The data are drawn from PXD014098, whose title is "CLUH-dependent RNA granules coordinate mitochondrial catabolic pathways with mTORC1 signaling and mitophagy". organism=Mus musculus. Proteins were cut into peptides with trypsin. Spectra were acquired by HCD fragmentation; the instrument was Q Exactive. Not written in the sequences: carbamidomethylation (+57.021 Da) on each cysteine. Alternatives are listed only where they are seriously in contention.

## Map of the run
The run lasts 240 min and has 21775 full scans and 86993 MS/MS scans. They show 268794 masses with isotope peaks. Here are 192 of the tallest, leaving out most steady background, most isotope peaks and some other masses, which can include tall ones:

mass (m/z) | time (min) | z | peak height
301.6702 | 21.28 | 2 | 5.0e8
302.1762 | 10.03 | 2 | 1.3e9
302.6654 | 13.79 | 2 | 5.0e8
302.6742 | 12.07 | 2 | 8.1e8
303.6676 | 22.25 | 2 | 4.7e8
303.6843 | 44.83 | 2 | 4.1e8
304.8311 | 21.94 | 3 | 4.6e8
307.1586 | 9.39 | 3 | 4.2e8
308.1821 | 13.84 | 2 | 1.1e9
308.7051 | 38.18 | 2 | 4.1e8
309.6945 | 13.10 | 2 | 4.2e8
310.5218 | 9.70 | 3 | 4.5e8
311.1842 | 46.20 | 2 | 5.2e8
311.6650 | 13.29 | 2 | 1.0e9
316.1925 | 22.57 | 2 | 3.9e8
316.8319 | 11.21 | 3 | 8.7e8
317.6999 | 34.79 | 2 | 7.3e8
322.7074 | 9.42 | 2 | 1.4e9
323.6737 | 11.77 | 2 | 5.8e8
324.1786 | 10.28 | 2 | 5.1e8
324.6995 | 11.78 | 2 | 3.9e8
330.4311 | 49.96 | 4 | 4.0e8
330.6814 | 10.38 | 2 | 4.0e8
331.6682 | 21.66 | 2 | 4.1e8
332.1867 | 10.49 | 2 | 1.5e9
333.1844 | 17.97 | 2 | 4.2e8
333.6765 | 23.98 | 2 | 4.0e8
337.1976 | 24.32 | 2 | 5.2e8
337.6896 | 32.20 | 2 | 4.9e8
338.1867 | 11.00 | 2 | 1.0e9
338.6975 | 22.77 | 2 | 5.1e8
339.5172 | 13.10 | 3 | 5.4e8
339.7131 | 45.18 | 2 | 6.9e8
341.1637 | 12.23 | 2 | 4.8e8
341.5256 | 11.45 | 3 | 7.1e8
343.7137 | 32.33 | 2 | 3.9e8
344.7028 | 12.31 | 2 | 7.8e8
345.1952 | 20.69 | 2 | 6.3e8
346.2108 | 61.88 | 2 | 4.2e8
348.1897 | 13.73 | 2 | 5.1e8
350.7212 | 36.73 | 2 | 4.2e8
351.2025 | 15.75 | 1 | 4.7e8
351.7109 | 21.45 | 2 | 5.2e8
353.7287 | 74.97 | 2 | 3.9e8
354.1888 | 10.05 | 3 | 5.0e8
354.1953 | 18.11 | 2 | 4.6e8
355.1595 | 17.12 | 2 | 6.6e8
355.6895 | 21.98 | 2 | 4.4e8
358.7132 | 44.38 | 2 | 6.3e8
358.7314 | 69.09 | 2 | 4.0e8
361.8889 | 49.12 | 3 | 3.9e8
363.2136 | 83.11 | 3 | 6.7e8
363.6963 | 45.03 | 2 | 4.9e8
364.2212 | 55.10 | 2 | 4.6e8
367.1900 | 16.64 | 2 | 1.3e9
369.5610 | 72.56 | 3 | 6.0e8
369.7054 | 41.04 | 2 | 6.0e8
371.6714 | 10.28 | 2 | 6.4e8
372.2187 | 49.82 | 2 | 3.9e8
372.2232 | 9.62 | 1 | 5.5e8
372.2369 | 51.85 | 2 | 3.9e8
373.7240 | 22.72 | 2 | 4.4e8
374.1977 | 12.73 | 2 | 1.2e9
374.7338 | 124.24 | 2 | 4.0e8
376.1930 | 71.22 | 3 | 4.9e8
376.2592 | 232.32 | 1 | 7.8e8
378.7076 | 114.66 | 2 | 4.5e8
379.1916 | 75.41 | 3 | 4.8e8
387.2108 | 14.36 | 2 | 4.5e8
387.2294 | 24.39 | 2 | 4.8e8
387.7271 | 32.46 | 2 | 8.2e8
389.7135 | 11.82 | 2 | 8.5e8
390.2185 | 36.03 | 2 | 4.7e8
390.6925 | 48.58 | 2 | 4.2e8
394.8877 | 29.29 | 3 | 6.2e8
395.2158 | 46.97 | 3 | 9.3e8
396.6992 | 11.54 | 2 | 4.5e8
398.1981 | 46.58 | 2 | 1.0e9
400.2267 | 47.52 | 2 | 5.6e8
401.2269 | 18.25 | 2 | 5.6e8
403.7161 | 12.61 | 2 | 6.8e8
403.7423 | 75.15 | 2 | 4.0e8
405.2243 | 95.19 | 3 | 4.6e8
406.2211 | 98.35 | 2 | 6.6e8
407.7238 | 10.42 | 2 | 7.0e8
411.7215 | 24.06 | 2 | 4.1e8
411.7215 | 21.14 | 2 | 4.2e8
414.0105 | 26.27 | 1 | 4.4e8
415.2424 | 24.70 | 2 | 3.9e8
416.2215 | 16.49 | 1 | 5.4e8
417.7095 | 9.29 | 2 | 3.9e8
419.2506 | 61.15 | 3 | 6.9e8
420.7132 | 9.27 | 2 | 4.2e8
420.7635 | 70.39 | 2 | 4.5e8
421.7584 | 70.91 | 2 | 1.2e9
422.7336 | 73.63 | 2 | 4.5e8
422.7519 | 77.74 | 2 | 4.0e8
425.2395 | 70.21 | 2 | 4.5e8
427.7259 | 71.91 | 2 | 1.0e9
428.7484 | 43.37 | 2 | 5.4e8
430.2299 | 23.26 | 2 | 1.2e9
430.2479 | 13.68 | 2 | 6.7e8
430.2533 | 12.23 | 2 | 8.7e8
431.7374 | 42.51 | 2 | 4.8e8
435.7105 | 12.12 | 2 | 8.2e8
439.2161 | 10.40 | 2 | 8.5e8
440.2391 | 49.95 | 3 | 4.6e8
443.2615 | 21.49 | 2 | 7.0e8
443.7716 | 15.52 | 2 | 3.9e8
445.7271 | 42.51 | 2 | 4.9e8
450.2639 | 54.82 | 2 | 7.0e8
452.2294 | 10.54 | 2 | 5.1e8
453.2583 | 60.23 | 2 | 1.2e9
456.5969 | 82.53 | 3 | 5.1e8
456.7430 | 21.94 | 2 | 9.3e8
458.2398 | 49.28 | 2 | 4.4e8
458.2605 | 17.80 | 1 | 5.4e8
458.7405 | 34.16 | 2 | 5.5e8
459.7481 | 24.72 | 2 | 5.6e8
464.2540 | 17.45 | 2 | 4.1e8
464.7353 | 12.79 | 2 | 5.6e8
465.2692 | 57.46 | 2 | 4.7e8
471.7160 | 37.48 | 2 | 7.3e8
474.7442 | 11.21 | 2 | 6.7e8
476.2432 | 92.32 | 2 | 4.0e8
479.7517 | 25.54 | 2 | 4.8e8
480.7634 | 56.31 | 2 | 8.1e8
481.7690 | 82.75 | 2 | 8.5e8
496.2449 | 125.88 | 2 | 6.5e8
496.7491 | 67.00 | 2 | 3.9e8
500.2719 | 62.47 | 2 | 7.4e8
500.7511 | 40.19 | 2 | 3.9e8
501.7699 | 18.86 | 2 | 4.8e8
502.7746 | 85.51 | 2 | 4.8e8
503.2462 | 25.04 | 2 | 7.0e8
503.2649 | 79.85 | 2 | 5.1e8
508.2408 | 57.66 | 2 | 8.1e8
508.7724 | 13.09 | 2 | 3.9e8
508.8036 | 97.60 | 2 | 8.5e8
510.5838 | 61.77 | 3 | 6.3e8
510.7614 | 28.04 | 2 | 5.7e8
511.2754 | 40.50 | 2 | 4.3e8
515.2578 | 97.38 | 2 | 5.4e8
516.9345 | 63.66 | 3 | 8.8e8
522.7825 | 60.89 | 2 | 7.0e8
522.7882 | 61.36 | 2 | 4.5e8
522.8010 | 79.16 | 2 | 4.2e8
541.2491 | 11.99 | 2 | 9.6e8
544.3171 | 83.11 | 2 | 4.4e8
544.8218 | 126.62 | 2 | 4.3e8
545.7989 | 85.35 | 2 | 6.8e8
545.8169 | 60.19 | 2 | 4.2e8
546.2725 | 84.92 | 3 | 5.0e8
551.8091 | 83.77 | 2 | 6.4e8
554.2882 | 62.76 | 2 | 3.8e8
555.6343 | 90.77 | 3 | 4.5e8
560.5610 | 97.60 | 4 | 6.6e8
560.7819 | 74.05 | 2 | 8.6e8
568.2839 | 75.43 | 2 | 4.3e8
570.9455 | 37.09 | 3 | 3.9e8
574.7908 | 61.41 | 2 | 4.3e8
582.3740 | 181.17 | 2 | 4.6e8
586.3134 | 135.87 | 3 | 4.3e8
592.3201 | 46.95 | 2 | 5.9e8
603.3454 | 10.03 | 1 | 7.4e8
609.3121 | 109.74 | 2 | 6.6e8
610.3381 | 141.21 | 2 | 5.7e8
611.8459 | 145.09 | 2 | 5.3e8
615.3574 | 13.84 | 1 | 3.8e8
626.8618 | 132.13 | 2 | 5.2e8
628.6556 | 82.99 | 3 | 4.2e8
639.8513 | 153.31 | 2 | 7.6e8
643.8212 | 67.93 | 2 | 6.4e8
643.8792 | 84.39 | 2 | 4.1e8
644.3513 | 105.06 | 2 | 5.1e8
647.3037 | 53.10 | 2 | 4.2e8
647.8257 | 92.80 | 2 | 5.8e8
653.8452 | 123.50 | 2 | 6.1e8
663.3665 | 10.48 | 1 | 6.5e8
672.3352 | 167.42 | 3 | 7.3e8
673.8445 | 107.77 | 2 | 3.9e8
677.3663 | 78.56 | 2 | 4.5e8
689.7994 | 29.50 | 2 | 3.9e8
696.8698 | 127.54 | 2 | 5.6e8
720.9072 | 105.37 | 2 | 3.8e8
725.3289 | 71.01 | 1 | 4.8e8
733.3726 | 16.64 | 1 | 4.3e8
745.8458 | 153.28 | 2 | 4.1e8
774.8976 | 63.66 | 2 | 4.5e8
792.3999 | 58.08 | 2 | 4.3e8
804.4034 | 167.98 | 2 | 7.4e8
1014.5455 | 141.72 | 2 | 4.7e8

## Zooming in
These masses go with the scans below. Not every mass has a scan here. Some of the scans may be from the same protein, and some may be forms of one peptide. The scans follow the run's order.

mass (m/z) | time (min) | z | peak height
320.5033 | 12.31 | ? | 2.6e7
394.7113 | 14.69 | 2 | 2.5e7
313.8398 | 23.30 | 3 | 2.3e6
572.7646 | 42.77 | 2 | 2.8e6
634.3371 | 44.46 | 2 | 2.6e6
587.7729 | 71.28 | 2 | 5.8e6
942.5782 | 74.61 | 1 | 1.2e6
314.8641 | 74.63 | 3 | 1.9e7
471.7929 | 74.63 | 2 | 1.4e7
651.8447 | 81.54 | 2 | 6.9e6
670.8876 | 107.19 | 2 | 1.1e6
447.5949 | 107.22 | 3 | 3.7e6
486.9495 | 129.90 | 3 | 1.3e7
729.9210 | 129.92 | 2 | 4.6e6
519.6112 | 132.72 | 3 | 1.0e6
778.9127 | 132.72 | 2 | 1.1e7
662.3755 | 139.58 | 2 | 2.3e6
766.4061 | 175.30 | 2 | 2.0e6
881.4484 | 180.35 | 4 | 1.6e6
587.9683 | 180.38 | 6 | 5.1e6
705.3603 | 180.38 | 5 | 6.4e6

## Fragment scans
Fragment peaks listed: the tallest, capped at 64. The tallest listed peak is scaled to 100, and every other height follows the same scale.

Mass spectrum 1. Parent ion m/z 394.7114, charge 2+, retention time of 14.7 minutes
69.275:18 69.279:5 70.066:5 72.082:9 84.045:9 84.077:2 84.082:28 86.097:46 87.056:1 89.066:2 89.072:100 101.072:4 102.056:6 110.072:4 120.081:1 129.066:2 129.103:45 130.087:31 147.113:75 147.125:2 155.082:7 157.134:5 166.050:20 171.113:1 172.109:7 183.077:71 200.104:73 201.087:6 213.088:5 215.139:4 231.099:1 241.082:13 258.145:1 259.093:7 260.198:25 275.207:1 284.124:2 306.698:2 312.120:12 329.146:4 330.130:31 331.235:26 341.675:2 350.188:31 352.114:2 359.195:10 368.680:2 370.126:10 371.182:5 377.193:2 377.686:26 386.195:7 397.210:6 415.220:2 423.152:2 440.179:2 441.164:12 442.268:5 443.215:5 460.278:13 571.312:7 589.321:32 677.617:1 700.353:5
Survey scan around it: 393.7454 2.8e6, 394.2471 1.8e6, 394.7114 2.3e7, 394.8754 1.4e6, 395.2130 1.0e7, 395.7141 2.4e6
Explained peaks: y1 +K (147.11), y2 +I (260.20), y3 +A (331.24), y4 +E (460.28), y5 +E (589.32), y6(2+) +Q (359.20), b2 +AQ (200.10), b3 +E (329.15), y1-H2O (129.10), y1-NH3 (130.09), y4-H2O (442.27), y5-H2O (571.31), y6-NH3 (700.35), y6-H2O(2+) (350.19), b2-NH3 (183.08), b3-NH3 (312.12), b4-H2O (440.18), b4-NH3 (441.16), a2 (172.11), p-NH3(2+) (386.20), internal EA (201.09), internal EE-CO (231.10), internal EE-H2O (241.08), internal EE (259.09), internal EEA (330.13), internal EEAI (443.22), imm. E-H2O (84.05), imm. K-NH3 (84.08), imm. L/I (86.10), imm. Q (101.07), imm. E (102.06)
Proposed peptide: AQEEAIK
Conf.: tentative
Other contenders: AQEEALK - tentative

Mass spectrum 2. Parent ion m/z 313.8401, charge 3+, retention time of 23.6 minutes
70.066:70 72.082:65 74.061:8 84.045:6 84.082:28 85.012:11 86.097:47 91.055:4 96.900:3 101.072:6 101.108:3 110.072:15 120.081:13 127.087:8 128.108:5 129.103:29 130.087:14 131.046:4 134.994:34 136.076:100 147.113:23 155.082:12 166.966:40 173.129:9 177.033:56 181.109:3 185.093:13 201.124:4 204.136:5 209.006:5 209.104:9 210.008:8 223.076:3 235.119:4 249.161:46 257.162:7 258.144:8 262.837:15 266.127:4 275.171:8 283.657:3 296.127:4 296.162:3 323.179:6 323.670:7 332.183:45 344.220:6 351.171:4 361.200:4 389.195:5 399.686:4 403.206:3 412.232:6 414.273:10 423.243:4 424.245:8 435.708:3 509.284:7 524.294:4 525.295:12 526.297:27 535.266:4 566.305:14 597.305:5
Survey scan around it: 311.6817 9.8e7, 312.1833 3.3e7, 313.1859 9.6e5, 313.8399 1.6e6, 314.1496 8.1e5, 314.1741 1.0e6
Explained peaks: y1 +K (147.11), y1(2+) (74.06), y2 +Q (275.17), y3 +H (412.23), y4 +P (509.28), y5 +G (566.31), y5(2+) (283.66), y6(2+) +P (332.18), y1-H2O (129.10), y1-NH3 (130.09), y2-H2O (257.16), y2-NH3 (258.14), y6-NH3(2+) (323.67), a2 (249.16), internal PG-CO (127.09), internal PG (155.08), internal PH (235.12), internal HQ (266.13), internal PGPH (389.20), imm. P (70.07), imm. Q-NH3 (84.05), imm. K-NH3 (84.08), imm. L/I (86.10), imm. Q (101.07), imm. K (101.11), imm. H (110.07), imm. Y (136.08)
Proposed peptide: YLPGPHQK
Conf.: confident

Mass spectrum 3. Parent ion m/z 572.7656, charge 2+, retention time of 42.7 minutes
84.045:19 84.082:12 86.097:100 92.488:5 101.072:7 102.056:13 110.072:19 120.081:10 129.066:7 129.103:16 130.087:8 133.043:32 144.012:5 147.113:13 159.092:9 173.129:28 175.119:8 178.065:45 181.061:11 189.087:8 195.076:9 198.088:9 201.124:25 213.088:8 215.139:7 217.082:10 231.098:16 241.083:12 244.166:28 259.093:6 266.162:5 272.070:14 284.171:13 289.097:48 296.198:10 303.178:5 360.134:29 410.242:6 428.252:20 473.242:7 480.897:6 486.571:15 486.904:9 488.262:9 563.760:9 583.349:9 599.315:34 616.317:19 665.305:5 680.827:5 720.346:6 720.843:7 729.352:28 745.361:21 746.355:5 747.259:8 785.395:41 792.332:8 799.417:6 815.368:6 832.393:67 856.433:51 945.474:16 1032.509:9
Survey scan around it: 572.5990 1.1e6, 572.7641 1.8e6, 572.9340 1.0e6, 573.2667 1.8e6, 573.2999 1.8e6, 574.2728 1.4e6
Explained peaks: y1 +K (147.11), y2 +P (244.17), y4 +PS (428.25), y6 +GN (599.32), y7 +W (785.40), y8 +A (856.43), b2 +CQ (289.10), b3 +A (360.13), y1-H2O (129.10), y1-NH3 (130.09), y4-H2O (410.24), b2-NH3 (272.07), a1 (133.04), p-H2O(2+) (563.76), imm. Q-NH3 (84.05), imm. K-NH3 (84.08), imm. Q (101.07), imm. W (159.09)
Proposed peptide: CQAWGNPSPK
Conf.: confident

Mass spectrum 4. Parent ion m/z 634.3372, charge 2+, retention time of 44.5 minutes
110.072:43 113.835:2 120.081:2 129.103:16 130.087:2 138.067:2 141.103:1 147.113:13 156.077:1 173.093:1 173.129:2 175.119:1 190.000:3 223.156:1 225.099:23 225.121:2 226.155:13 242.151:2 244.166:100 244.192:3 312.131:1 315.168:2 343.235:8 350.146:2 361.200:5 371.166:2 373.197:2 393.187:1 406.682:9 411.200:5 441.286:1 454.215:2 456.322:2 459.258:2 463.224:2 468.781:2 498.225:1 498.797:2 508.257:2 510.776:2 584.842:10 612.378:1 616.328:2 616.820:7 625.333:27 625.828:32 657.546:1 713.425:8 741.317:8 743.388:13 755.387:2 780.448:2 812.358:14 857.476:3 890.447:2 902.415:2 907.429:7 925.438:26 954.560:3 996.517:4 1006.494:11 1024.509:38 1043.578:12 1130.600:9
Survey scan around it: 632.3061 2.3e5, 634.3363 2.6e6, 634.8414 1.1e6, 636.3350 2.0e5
Explained peaks: y1 +K (147.11), y2 +P (244.17), y3 +V (343.24), y4 +L (456.32), y8 (857.48), y10 +SV (1043.58), y11 +S (1130.60), b2 +HS (225.10), b3 +S (312.13), b4 +V (411.20), b7 +SNE (741.32), b7(2+) (371.17), b8 +A (812.36), b8(2+) (406.68), b9 +L (925.44), b9(2+) (463.22), b10 +V (1024.51), y1-H2O (129.10), y1-NH3 (130.09), y2-H2O (226.16), b4-H2O (393.19), b9-H2O (907.43), b9-H2O(2+) (454.22), b10-H2O (1006.49), a10 (996.52), p-H2O(2+) (625.33), p-NH3(2+) (625.83), imm. H (110.07)
Proposed peptide: HSSVSNEALVPK
Conf.: confident

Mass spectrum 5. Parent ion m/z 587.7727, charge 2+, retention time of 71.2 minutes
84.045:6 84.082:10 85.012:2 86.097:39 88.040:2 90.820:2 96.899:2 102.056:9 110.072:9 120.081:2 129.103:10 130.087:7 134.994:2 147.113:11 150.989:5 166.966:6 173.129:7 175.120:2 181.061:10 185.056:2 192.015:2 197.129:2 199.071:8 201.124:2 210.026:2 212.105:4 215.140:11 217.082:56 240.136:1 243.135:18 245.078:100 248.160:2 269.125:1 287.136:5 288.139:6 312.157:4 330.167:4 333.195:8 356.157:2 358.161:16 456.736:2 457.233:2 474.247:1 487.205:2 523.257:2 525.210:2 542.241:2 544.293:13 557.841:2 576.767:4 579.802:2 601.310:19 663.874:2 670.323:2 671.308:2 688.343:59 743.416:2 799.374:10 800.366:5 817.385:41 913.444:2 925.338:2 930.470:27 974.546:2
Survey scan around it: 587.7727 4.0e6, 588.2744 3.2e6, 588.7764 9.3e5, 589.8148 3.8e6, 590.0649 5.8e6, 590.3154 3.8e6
Explained peaks: y1 +K (147.11), y2 +W (333.20), y4 +PN (544.29), y5 +G (601.31), y6 +S (688.34), y7 +E (817.39), y8 +L (930.47), b2 +DE (245.08), b3 +L (358.16), b4 +E (487.21), y1-H2O (129.10), y1-NH3 (130.09), y7-H2O (799.37), y7-NH3 (800.37), y8-NH3 (913.44), y8-H2O(2+) (456.74), a1 (88.04), a2 (217.08), a3 (330.17), internal PN (212.11), internal EL-CO (215.14), internal EL (243.14), internal GPN (269.13), internal SGPN (356.16), imm. E-H2O (84.05), imm. K-NH3 (84.08), imm. L/I (86.10), imm. E (102.06)
Proposed peptide: DELESGPNWK
Conf.: confident

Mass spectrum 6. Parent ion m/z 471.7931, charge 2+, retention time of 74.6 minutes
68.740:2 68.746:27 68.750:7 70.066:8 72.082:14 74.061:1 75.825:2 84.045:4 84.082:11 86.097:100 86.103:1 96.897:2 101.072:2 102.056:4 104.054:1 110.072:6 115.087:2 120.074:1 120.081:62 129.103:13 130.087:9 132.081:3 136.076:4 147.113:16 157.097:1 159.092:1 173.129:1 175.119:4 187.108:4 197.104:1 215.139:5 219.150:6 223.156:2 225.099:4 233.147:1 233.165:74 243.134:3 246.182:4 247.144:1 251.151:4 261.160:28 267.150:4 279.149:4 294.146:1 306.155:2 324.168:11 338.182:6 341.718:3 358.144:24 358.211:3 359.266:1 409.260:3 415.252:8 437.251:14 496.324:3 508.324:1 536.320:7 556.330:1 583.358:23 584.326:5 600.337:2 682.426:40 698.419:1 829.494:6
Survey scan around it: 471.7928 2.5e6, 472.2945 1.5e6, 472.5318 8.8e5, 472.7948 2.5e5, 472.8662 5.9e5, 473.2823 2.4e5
Explained peaks: y1 +K (147.11), y2 +V (246.18), y3 +I (359.27), y4 +H (496.32), y5 +S (583.36), y6 +V (682.43), y6(2+) (341.72), y7 +F (829.49), y7(2+) (415.25), b2 +LF (261.16), b5 +VSH (584.33), y1-H2O (129.10), y1-NH3 (130.09), a2 (233.17), a5 (556.33), internal VS (187.11), internal SH-CO (197.10), internal FV-CO (219.15), internal HI-CO (223.16), internal SH (225.10), internal FV (247.14), internal HI (251.15), internal VSH-H2O (306.16), internal VSH (324.17), internal SHI (338.18), internal VSHI (437.25), imm. V (72.08), imm. K-NH3 (84.08), imm. L/I (86.10), imm. H (110.07), imm. F (120.08)
Proposed peptide: LFVSHIVK
Conf.: confident

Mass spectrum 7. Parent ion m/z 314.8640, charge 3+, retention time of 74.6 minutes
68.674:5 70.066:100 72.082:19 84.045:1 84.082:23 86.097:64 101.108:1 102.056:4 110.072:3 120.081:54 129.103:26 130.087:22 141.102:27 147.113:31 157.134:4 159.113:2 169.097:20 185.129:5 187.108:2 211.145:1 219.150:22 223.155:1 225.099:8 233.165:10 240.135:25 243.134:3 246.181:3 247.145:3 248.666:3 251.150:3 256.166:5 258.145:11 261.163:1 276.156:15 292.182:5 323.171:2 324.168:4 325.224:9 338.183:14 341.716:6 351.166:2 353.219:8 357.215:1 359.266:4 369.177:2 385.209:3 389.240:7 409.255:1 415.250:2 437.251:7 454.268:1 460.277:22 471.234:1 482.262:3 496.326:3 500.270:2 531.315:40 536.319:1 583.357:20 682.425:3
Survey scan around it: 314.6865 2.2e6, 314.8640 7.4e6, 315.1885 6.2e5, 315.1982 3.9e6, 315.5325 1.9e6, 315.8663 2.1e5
Same neutral mass as scan 6, in a different charge state and at about the same time. Shared peaks include scan 6's y1, y2, y3, y4, y5, y6, y6(2+) and y7(2+).
Explained peaks: y1 +K (147.11), y2 +V (246.18), y3 +I (359.27), y4 +H (496.33), y4(2+) (248.67), y5 +S (583.36), y5(2+) (292.18), y6 +V (682.43), y6(2+) (341.72), y7(2+) +F (415.25), b2 +LF (261.16), y1-H2O (129.10), y1-NH3 (130.09), a2 (233.17), internal VSH (324.17), internal SHI (338.18), internal VSHI (437.25), internal FVSH (471.23), imm. V (72.08), imm. K-NH3 (84.08), imm. L/I (86.10), imm. K (101.11), imm. H (110.07), imm. F (120.08)
Proposed peptide: LFVSHIVK
Conf.: confident

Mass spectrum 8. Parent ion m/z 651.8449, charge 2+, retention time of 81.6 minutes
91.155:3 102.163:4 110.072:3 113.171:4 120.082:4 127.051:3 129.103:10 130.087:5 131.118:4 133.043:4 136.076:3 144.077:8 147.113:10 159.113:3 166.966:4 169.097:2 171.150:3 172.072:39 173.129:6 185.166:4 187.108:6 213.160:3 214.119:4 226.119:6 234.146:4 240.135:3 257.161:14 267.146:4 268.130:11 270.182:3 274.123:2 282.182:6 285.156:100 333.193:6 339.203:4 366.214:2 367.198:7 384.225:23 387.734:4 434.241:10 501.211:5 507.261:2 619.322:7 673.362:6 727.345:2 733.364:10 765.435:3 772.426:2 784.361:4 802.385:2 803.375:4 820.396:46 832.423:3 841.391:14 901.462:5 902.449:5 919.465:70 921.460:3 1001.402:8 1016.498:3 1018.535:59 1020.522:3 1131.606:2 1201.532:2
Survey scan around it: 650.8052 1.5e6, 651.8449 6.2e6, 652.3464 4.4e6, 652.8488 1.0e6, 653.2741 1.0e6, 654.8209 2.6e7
Explained peaks: y1 +K (147.11), y2 +W (333.19), y3 +T (434.24), y5 +GQ (619.32), y6 +N (733.36), y7 +S (820.40), y8 +V (919.47), y9 +V (1018.54), b2 +NG (172.07), b3 +L (285.16), b4 +V (384.23), y1-H2O (129.10), y1-NH3 (130.09), y7-H2O (802.39), y7-NH3 (803.38), y8-H2O (901.46), b3-H2O (267.15), b3-NH3 (268.13), b4-H2O (366.21), b4-NH3 (367.20), a2 (144.08), a3 (257.16), internal LV-CO (185.17), internal LV (213.16), internal GLV (270.18)
Proposed peptide: NGLVVSNGQTWK
Conf.: confident
Apparently also in the isolation window: VSLCGGGYCISK [z=2] - b2 (187.11), y2 (234.15), y4 (507.26), y6 (727.35), y8 (841.39), y11 (1201.53)

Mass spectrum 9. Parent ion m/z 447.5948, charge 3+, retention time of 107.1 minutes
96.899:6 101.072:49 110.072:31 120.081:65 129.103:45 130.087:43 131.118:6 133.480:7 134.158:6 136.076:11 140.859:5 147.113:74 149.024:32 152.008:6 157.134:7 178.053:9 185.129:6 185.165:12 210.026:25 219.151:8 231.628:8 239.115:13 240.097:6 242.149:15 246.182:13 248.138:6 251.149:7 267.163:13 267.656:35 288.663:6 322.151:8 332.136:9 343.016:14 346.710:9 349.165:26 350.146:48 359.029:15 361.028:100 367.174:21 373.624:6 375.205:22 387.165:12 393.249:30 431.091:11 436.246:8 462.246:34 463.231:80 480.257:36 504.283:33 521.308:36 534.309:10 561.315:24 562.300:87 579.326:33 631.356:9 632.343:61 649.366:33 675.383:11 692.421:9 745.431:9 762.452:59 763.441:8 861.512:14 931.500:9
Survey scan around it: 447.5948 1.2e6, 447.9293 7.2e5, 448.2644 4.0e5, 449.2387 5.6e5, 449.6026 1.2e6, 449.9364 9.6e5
Explained peaks: y1 +K (147.11), y2 +V (246.18), y3 +F (393.25), y4 +Q (521.31), y5 +Q (649.37), y6 +L (762.45), y7 +V (861.51), b3 +QTH (367.17), b4 +L (480.26), b5 +V (579.33), b6 +L (692.42), b6(2+) (346.71), y1-H2O (129.10), y1-NH3 (130.09), y4-NH3 (504.28), y5-NH3 (632.34), y6-NH3 (745.43), b3-H2O (349.17), b3-NH3 (350.15), b4-H2O (462.25), b4-NH3 (463.23), b4-H2O(2+) (231.63), b5-H2O (561.32), b5-NH3 (562.30), b6-NH3 (675.38), b8-NH3 (931.50), a1 (101.07), internal TH (239.12), internal LQ (242.15), internal HL (251.15), internal QFV (375.21), imm. H (110.07), imm. F (120.08)
Proposed peptide: QTHLVLQQFVK
Conf.: confident

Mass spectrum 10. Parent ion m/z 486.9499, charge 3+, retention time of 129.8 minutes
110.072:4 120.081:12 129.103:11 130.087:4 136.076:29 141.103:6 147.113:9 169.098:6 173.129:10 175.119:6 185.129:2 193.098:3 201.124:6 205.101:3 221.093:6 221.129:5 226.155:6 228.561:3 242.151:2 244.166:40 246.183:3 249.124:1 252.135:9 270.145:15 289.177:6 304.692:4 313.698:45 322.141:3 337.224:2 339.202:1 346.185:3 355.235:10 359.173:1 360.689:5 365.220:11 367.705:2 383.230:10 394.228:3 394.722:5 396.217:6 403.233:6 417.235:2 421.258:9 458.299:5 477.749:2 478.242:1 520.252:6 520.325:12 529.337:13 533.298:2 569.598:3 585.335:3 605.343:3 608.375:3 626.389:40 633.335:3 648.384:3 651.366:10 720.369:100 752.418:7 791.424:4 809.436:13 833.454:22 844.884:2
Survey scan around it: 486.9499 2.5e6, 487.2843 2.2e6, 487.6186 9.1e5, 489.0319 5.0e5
Explained peaks: y1 +K (147.11), y2 +P (244.17), y4 +TI (458.30), y5 +A (529.34), y6 +P (626.39), y6(2+) (313.70), b2 +SL (201.12), b5 +RTF (605.34), b6 +D (720.37), b6(2+) (360.69), b7 +L (833.45), b7(2+) (417.24), y1-H2O (129.10), y1-NH3 (130.09), y2-H2O (226.16), y6-H2O (608.38), y6-H2O(2+) (304.69), b4-NH3(2+) (221.13), a2 (173.13), internal PA-CO (141.10), internal PA (169.10), internal TF (249.12), internal PAT-H2O (252.14), internal PAT (270.15), internal LPAT (383.23), internal RTFD (520.25), imm. F (120.08)
Proposed peptide: SLRTFDLPATIPK
Conf.: confident

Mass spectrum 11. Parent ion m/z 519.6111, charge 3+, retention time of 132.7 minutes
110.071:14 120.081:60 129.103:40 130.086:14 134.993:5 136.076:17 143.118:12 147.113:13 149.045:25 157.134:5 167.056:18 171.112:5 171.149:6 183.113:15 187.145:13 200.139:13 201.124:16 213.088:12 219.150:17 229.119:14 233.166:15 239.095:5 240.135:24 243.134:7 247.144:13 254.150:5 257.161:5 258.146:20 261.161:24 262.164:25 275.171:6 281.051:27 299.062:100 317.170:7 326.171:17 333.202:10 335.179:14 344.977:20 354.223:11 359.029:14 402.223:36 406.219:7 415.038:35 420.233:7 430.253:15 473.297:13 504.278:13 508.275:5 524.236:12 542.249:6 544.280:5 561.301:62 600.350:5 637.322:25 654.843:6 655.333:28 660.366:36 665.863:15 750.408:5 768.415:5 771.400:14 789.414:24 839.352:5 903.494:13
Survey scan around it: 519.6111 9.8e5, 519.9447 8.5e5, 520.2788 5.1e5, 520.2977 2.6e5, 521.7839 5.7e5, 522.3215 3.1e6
Explained peaks: y1 +K (147.11), y2 +Q (275.17), y4 +TQ (504.28), y5 +G (561.30), y6 +V (660.37), y7 +E (789.41), b2 +LD (229.12), b5 +TPD (542.25), b6 +L (655.33), b7 +L (768.42), y1-H2O (129.10), y1-NH3 (130.09), y2-H2O (257.16), y2-NH3 (258.15), y5-NH3 (544.28), y7-H2O (771.40), b5-H2O (524.24), b6-H2O (637.32), b7-H2O (750.41), a2 (201.12), internal PDL (326.17)
Proposed peptide: LDTPDLLEVGTQQK
Conf.: confident

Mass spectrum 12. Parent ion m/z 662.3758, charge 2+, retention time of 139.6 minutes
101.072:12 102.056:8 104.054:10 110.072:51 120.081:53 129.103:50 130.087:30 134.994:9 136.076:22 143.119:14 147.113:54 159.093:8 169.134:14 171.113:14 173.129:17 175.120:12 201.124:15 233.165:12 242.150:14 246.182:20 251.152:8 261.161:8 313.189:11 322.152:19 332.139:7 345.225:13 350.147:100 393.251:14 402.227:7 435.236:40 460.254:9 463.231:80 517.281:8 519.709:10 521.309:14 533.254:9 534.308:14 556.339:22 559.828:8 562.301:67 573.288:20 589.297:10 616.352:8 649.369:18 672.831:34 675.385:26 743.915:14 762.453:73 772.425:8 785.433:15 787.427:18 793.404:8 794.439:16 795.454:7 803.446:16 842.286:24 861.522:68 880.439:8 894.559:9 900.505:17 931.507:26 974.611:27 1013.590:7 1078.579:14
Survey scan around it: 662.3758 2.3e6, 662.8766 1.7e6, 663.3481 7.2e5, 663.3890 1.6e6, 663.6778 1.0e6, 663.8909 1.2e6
Against scan 9, the neutral mass is about 17.03 Da lighter. Recurring here: scan 9's y1, y2, y3, y4, y5, y6 and y7. Shifted by that mass: scan 9's b3 to 350.15, b4 to 463.23, b5 to 562.30, b6 to 675.39.
Explained peaks: y1 +K (147.11), y2 +V (246.18), y3 +F (393.25), y4 +Q (521.31), y5 +Q (649.37), y6 +L (762.45), y7 +V (861.52), y8 +L (974.61), y9(2+) +H (556.34), b3 +[Gln->pyro-Glu]-QTH (350.15), b4 +L (463.23), b5 +V (562.30), b6 +L (675.39), b7 +Q (803.45), b7(2+) (402.23), b8 +Q (931.51), b9 +F (1078.58), y1-H2O (129.10), y1-NH3 (130.09), b3-H2O (332.14), b7-H2O (785.43), a3 (322.15), a4 (435.24), a5 (534.31), internal LQ (242.15), internal HL (251.15), internal LQQF (517.28), imm. Q (101.07), imm. H (110.07), imm. F (120.08)
Proposed peptide: [Gln->pyro-Glu]-QTHLVLQQFVK
Conf.: confident

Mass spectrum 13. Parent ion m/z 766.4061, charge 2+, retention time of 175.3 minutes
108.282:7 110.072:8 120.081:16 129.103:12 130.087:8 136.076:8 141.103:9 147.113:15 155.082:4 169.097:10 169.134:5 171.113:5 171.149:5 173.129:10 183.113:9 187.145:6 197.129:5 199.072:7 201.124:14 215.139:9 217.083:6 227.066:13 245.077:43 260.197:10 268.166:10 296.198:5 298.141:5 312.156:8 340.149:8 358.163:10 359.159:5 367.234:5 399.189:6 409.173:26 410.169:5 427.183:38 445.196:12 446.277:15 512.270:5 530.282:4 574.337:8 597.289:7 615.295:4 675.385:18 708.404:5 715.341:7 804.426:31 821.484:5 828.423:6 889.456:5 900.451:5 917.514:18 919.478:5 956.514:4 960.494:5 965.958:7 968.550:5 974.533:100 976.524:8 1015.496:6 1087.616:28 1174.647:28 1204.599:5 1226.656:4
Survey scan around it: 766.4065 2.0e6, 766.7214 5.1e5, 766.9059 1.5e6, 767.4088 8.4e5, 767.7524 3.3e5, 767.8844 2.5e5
Explained peaks: y1 +K (147.11), y2 +L (260.20), y3 +W (446.28), y4 +Q (574.34), y5 +T (675.39), y6 +E (804.43), y7 +L (917.51), y8 +G (974.53), y9 +L (1087.62), y10 +S (1174.65), b2 +ED (245.08), b3 +L (358.16), b4 +S (445.20), b6 +LG (615.30), y1-H2O (129.10), y1-NH3 (130.09), y8-H2O (956.51), b2-H2O (227.07), b3-H2O (340.15), b4-H2O (427.18), b6-H2O (597.29), a2 (217.08), internal LG (171.11), internal LS-CO (173.13), internal LS-H2O (183.11), internal LS (201.12), internal ETQ (359.16)
Proposed peptide: EDLSLGLETQWLK
Conf.: tentative
Other contenders: EDISLGLETQWLK - tentative

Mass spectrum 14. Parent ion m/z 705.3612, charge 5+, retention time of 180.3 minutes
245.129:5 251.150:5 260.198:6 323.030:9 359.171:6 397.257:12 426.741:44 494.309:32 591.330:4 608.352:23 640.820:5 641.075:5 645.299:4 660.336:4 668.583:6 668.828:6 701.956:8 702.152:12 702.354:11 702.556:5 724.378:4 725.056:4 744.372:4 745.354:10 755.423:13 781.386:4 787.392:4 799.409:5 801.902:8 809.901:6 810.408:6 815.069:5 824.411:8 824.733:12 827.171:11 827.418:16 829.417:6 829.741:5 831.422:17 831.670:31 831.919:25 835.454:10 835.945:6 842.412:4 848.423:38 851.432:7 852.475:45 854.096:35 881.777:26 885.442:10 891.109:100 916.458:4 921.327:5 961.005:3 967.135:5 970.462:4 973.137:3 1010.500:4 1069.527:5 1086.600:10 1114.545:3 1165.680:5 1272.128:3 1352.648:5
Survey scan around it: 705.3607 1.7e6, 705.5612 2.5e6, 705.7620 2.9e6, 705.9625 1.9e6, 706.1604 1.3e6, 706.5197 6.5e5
Explained peaks: y2 +LK (260.20), y3 +H (397.26), y4 +P (494.31), y5 +N (608.35), y6 +F (755.42), y7 +P (852.48), y7(2+) (426.74), y17(2+) (961.01), b9 (1114.55), b11 +TH (1352.65), b12(2+) +H (745.35), b13(2+) +L (801.90), b14(2+) +V (851.43), b18(3+) (724.38), b20(3+) +EE (810.41), b21(3+) +G (829.42), b22(2+) +G (1272.13), b22(3+) (848.42), b23(3+) +Q (891.11), b26(3+) +PFN (1010.50), y5-NH3 (591.33), y7-NH3 (835.45), p-NH3(5+) (701.96), internal PF (245.13), internal HL (251.15), internal PFN (359.17), p-NH3(5+)+i (702.15), p-NH3(5+)+2i (702.35), p-NH3(5+)+3i (702.56)
Proposed peptide: SLEERIQEETHHLVEAIREEGGQPFNPHLK
Conf.: confident

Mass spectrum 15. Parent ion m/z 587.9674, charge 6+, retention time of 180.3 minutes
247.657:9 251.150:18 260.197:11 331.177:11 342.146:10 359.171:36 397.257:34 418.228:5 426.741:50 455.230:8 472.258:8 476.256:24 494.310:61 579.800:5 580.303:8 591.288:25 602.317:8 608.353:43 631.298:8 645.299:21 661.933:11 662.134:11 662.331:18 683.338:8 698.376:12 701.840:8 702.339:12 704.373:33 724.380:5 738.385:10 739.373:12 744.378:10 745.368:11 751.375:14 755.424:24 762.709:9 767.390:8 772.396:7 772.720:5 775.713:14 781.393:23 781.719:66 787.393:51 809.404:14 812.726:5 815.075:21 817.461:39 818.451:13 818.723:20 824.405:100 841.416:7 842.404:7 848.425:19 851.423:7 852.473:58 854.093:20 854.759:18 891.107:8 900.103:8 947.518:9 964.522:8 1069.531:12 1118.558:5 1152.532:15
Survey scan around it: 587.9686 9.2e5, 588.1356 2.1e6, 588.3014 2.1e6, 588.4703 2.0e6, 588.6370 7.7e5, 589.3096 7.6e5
Same neutral mass as scan 14, at another charge and at about the same time. The peaks in common include that scan's b23(3+), y2, y3, y4, y5, y6, y7 and y7(2+).
Explained peaks: y2 +LK (260.20), y3 +H (397.26), y4 +P (494.31), y4(2+) (247.66), y5 +N (608.35), y6 +F (755.42), y7 +P (852.47), y7(2+) (426.74), b14(2+) (851.42), b18(3+) (724.38), b19(3+) +E (767.39), b22(3+) +EGG (848.43), b23(3+) +Q (891.11), y7-NH3(2+) (418.23), internal PFN (359.17)
Proposed peptide: SLEERIQEETHHLVEAIREEGGQPFNPHLK
Conf.: fairly confident

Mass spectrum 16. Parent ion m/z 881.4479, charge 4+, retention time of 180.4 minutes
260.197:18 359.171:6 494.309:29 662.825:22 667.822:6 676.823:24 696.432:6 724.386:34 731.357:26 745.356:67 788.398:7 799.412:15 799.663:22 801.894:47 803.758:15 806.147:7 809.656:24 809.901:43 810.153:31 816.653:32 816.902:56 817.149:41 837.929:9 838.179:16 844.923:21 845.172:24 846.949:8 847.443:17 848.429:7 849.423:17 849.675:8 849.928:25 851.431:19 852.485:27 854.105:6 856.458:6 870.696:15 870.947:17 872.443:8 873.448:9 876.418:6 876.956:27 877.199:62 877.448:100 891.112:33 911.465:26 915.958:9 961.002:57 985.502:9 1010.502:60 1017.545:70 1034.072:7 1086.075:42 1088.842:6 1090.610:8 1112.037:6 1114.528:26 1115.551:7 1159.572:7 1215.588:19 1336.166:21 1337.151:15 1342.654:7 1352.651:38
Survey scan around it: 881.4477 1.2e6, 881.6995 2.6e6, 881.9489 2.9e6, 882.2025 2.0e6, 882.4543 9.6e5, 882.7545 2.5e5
Same neutral mass as scan 15, at another charge and at about the same time. The peaks in common include that scan's b14(2+), b18(3+), b22(3+), b23(3+), y2, y4 and y7.
Explained peaks: y2 +LK (260.20), y4 +PH (494.31), y7 +PFN (852.49), y15(2+) (846.95), y16(2+) +E (911.47), y17(2+) +V (961.00), y18(2+) +L (1017.55), y21(3+) +THH (803.76), b7 (856.46), b8 +E (985.50), b9 +E (1114.53), b10 +T (1215.59), b11 +H (1352.65), b11(2+) (676.82), b12(2+) +H (745.36), b13(2+) +L (801.89), b14(2+) +V (851.43), b15(2+) +E (915.96), b18(2+) +AIR (1086.08), b18(3+) (724.39), b22(3+) (848.43), b23(2+) +Q (1336.17), b23(3+) (891.11), b26(3+) +PFN (1010.50), y15-H2O(2+) (837.93), b11-H2O(2+) (667.82), p-H2O(4+) (876.96), p-NH3(4+) (877.20), internal PFN (359.17), p-NH3(4+)+i (877.45)
Proposed peptide: SLEERIQEETHHLVEAIREEGGQPFNPHLK
Conf.: fairly confident

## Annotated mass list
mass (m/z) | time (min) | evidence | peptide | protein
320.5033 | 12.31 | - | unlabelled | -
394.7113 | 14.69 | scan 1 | AQEEAIK (I or L uncertain) | Icam1 (or a close relative)
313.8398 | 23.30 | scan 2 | YLPGPHQK | Cyp2j5
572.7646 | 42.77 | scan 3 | CQAWGNPSPK | Icam1
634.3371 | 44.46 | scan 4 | HSSVSNEALVPK | Rmnd1
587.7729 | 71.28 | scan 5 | DELESGPNWK | Icam1
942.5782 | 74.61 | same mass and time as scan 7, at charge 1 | LFVSHIVK | Cyp2j5
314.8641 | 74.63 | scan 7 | LFVSHIVK | Cyp2j5
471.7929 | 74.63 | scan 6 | LFVSHIVK | Cyp2j5
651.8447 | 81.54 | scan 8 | NGLVVSNGQTWK | Cyp2j5
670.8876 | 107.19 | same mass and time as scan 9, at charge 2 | QTHLVLQQFVK | Cyp2j5
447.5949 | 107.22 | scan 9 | QTHLVLQQFVK | Cyp2j5
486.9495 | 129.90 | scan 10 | SLRTFDLPATIPK | Icam1
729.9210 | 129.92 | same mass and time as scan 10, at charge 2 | SLRTFDLPATIPK | Icam1
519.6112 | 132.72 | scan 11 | LDTPDLLEVGTQQK | Icam1
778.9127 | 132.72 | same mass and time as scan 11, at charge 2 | LDTPDLLEVGTQQK | Icam1
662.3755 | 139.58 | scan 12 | [Gln->pyro-Glu]-QTHLVLQQFVK | Cyp2j5
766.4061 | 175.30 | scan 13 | EDLSLGLETQWLK (I or L uncertain) | Icam1
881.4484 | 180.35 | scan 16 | SLEERIQEETHHLVEAIREEGGQPFNPHLK | Cyp2j5
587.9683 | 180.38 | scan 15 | SLEERIQEETHHLVEAIREEGGQPFNPHLK | Cyp2j5
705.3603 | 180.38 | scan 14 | SLEERIQEETHHLVEAIREEGGQPFNPHLK | Cyp2j5

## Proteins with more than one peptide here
- Scans 1, 3, 5, 10, 11 and 13: 6 peptides of Intercellular adhesion molecule 1 (Icam1, P13597). These scans cover residues 54-76, 210-236, 422-431 and 523-529 of its 537 residues. 1 of the peptides could also come from a close relative.
- Scans 2, 6, 7, 8, 9, 12, 14, 15 and 16: 5 peptides of Cytochrome P450 2J5 (Cyp2j5, O54749). These scans cover residues 63-73, 124-135, 154-183, 239-246 and 256-263 of its 501 residues.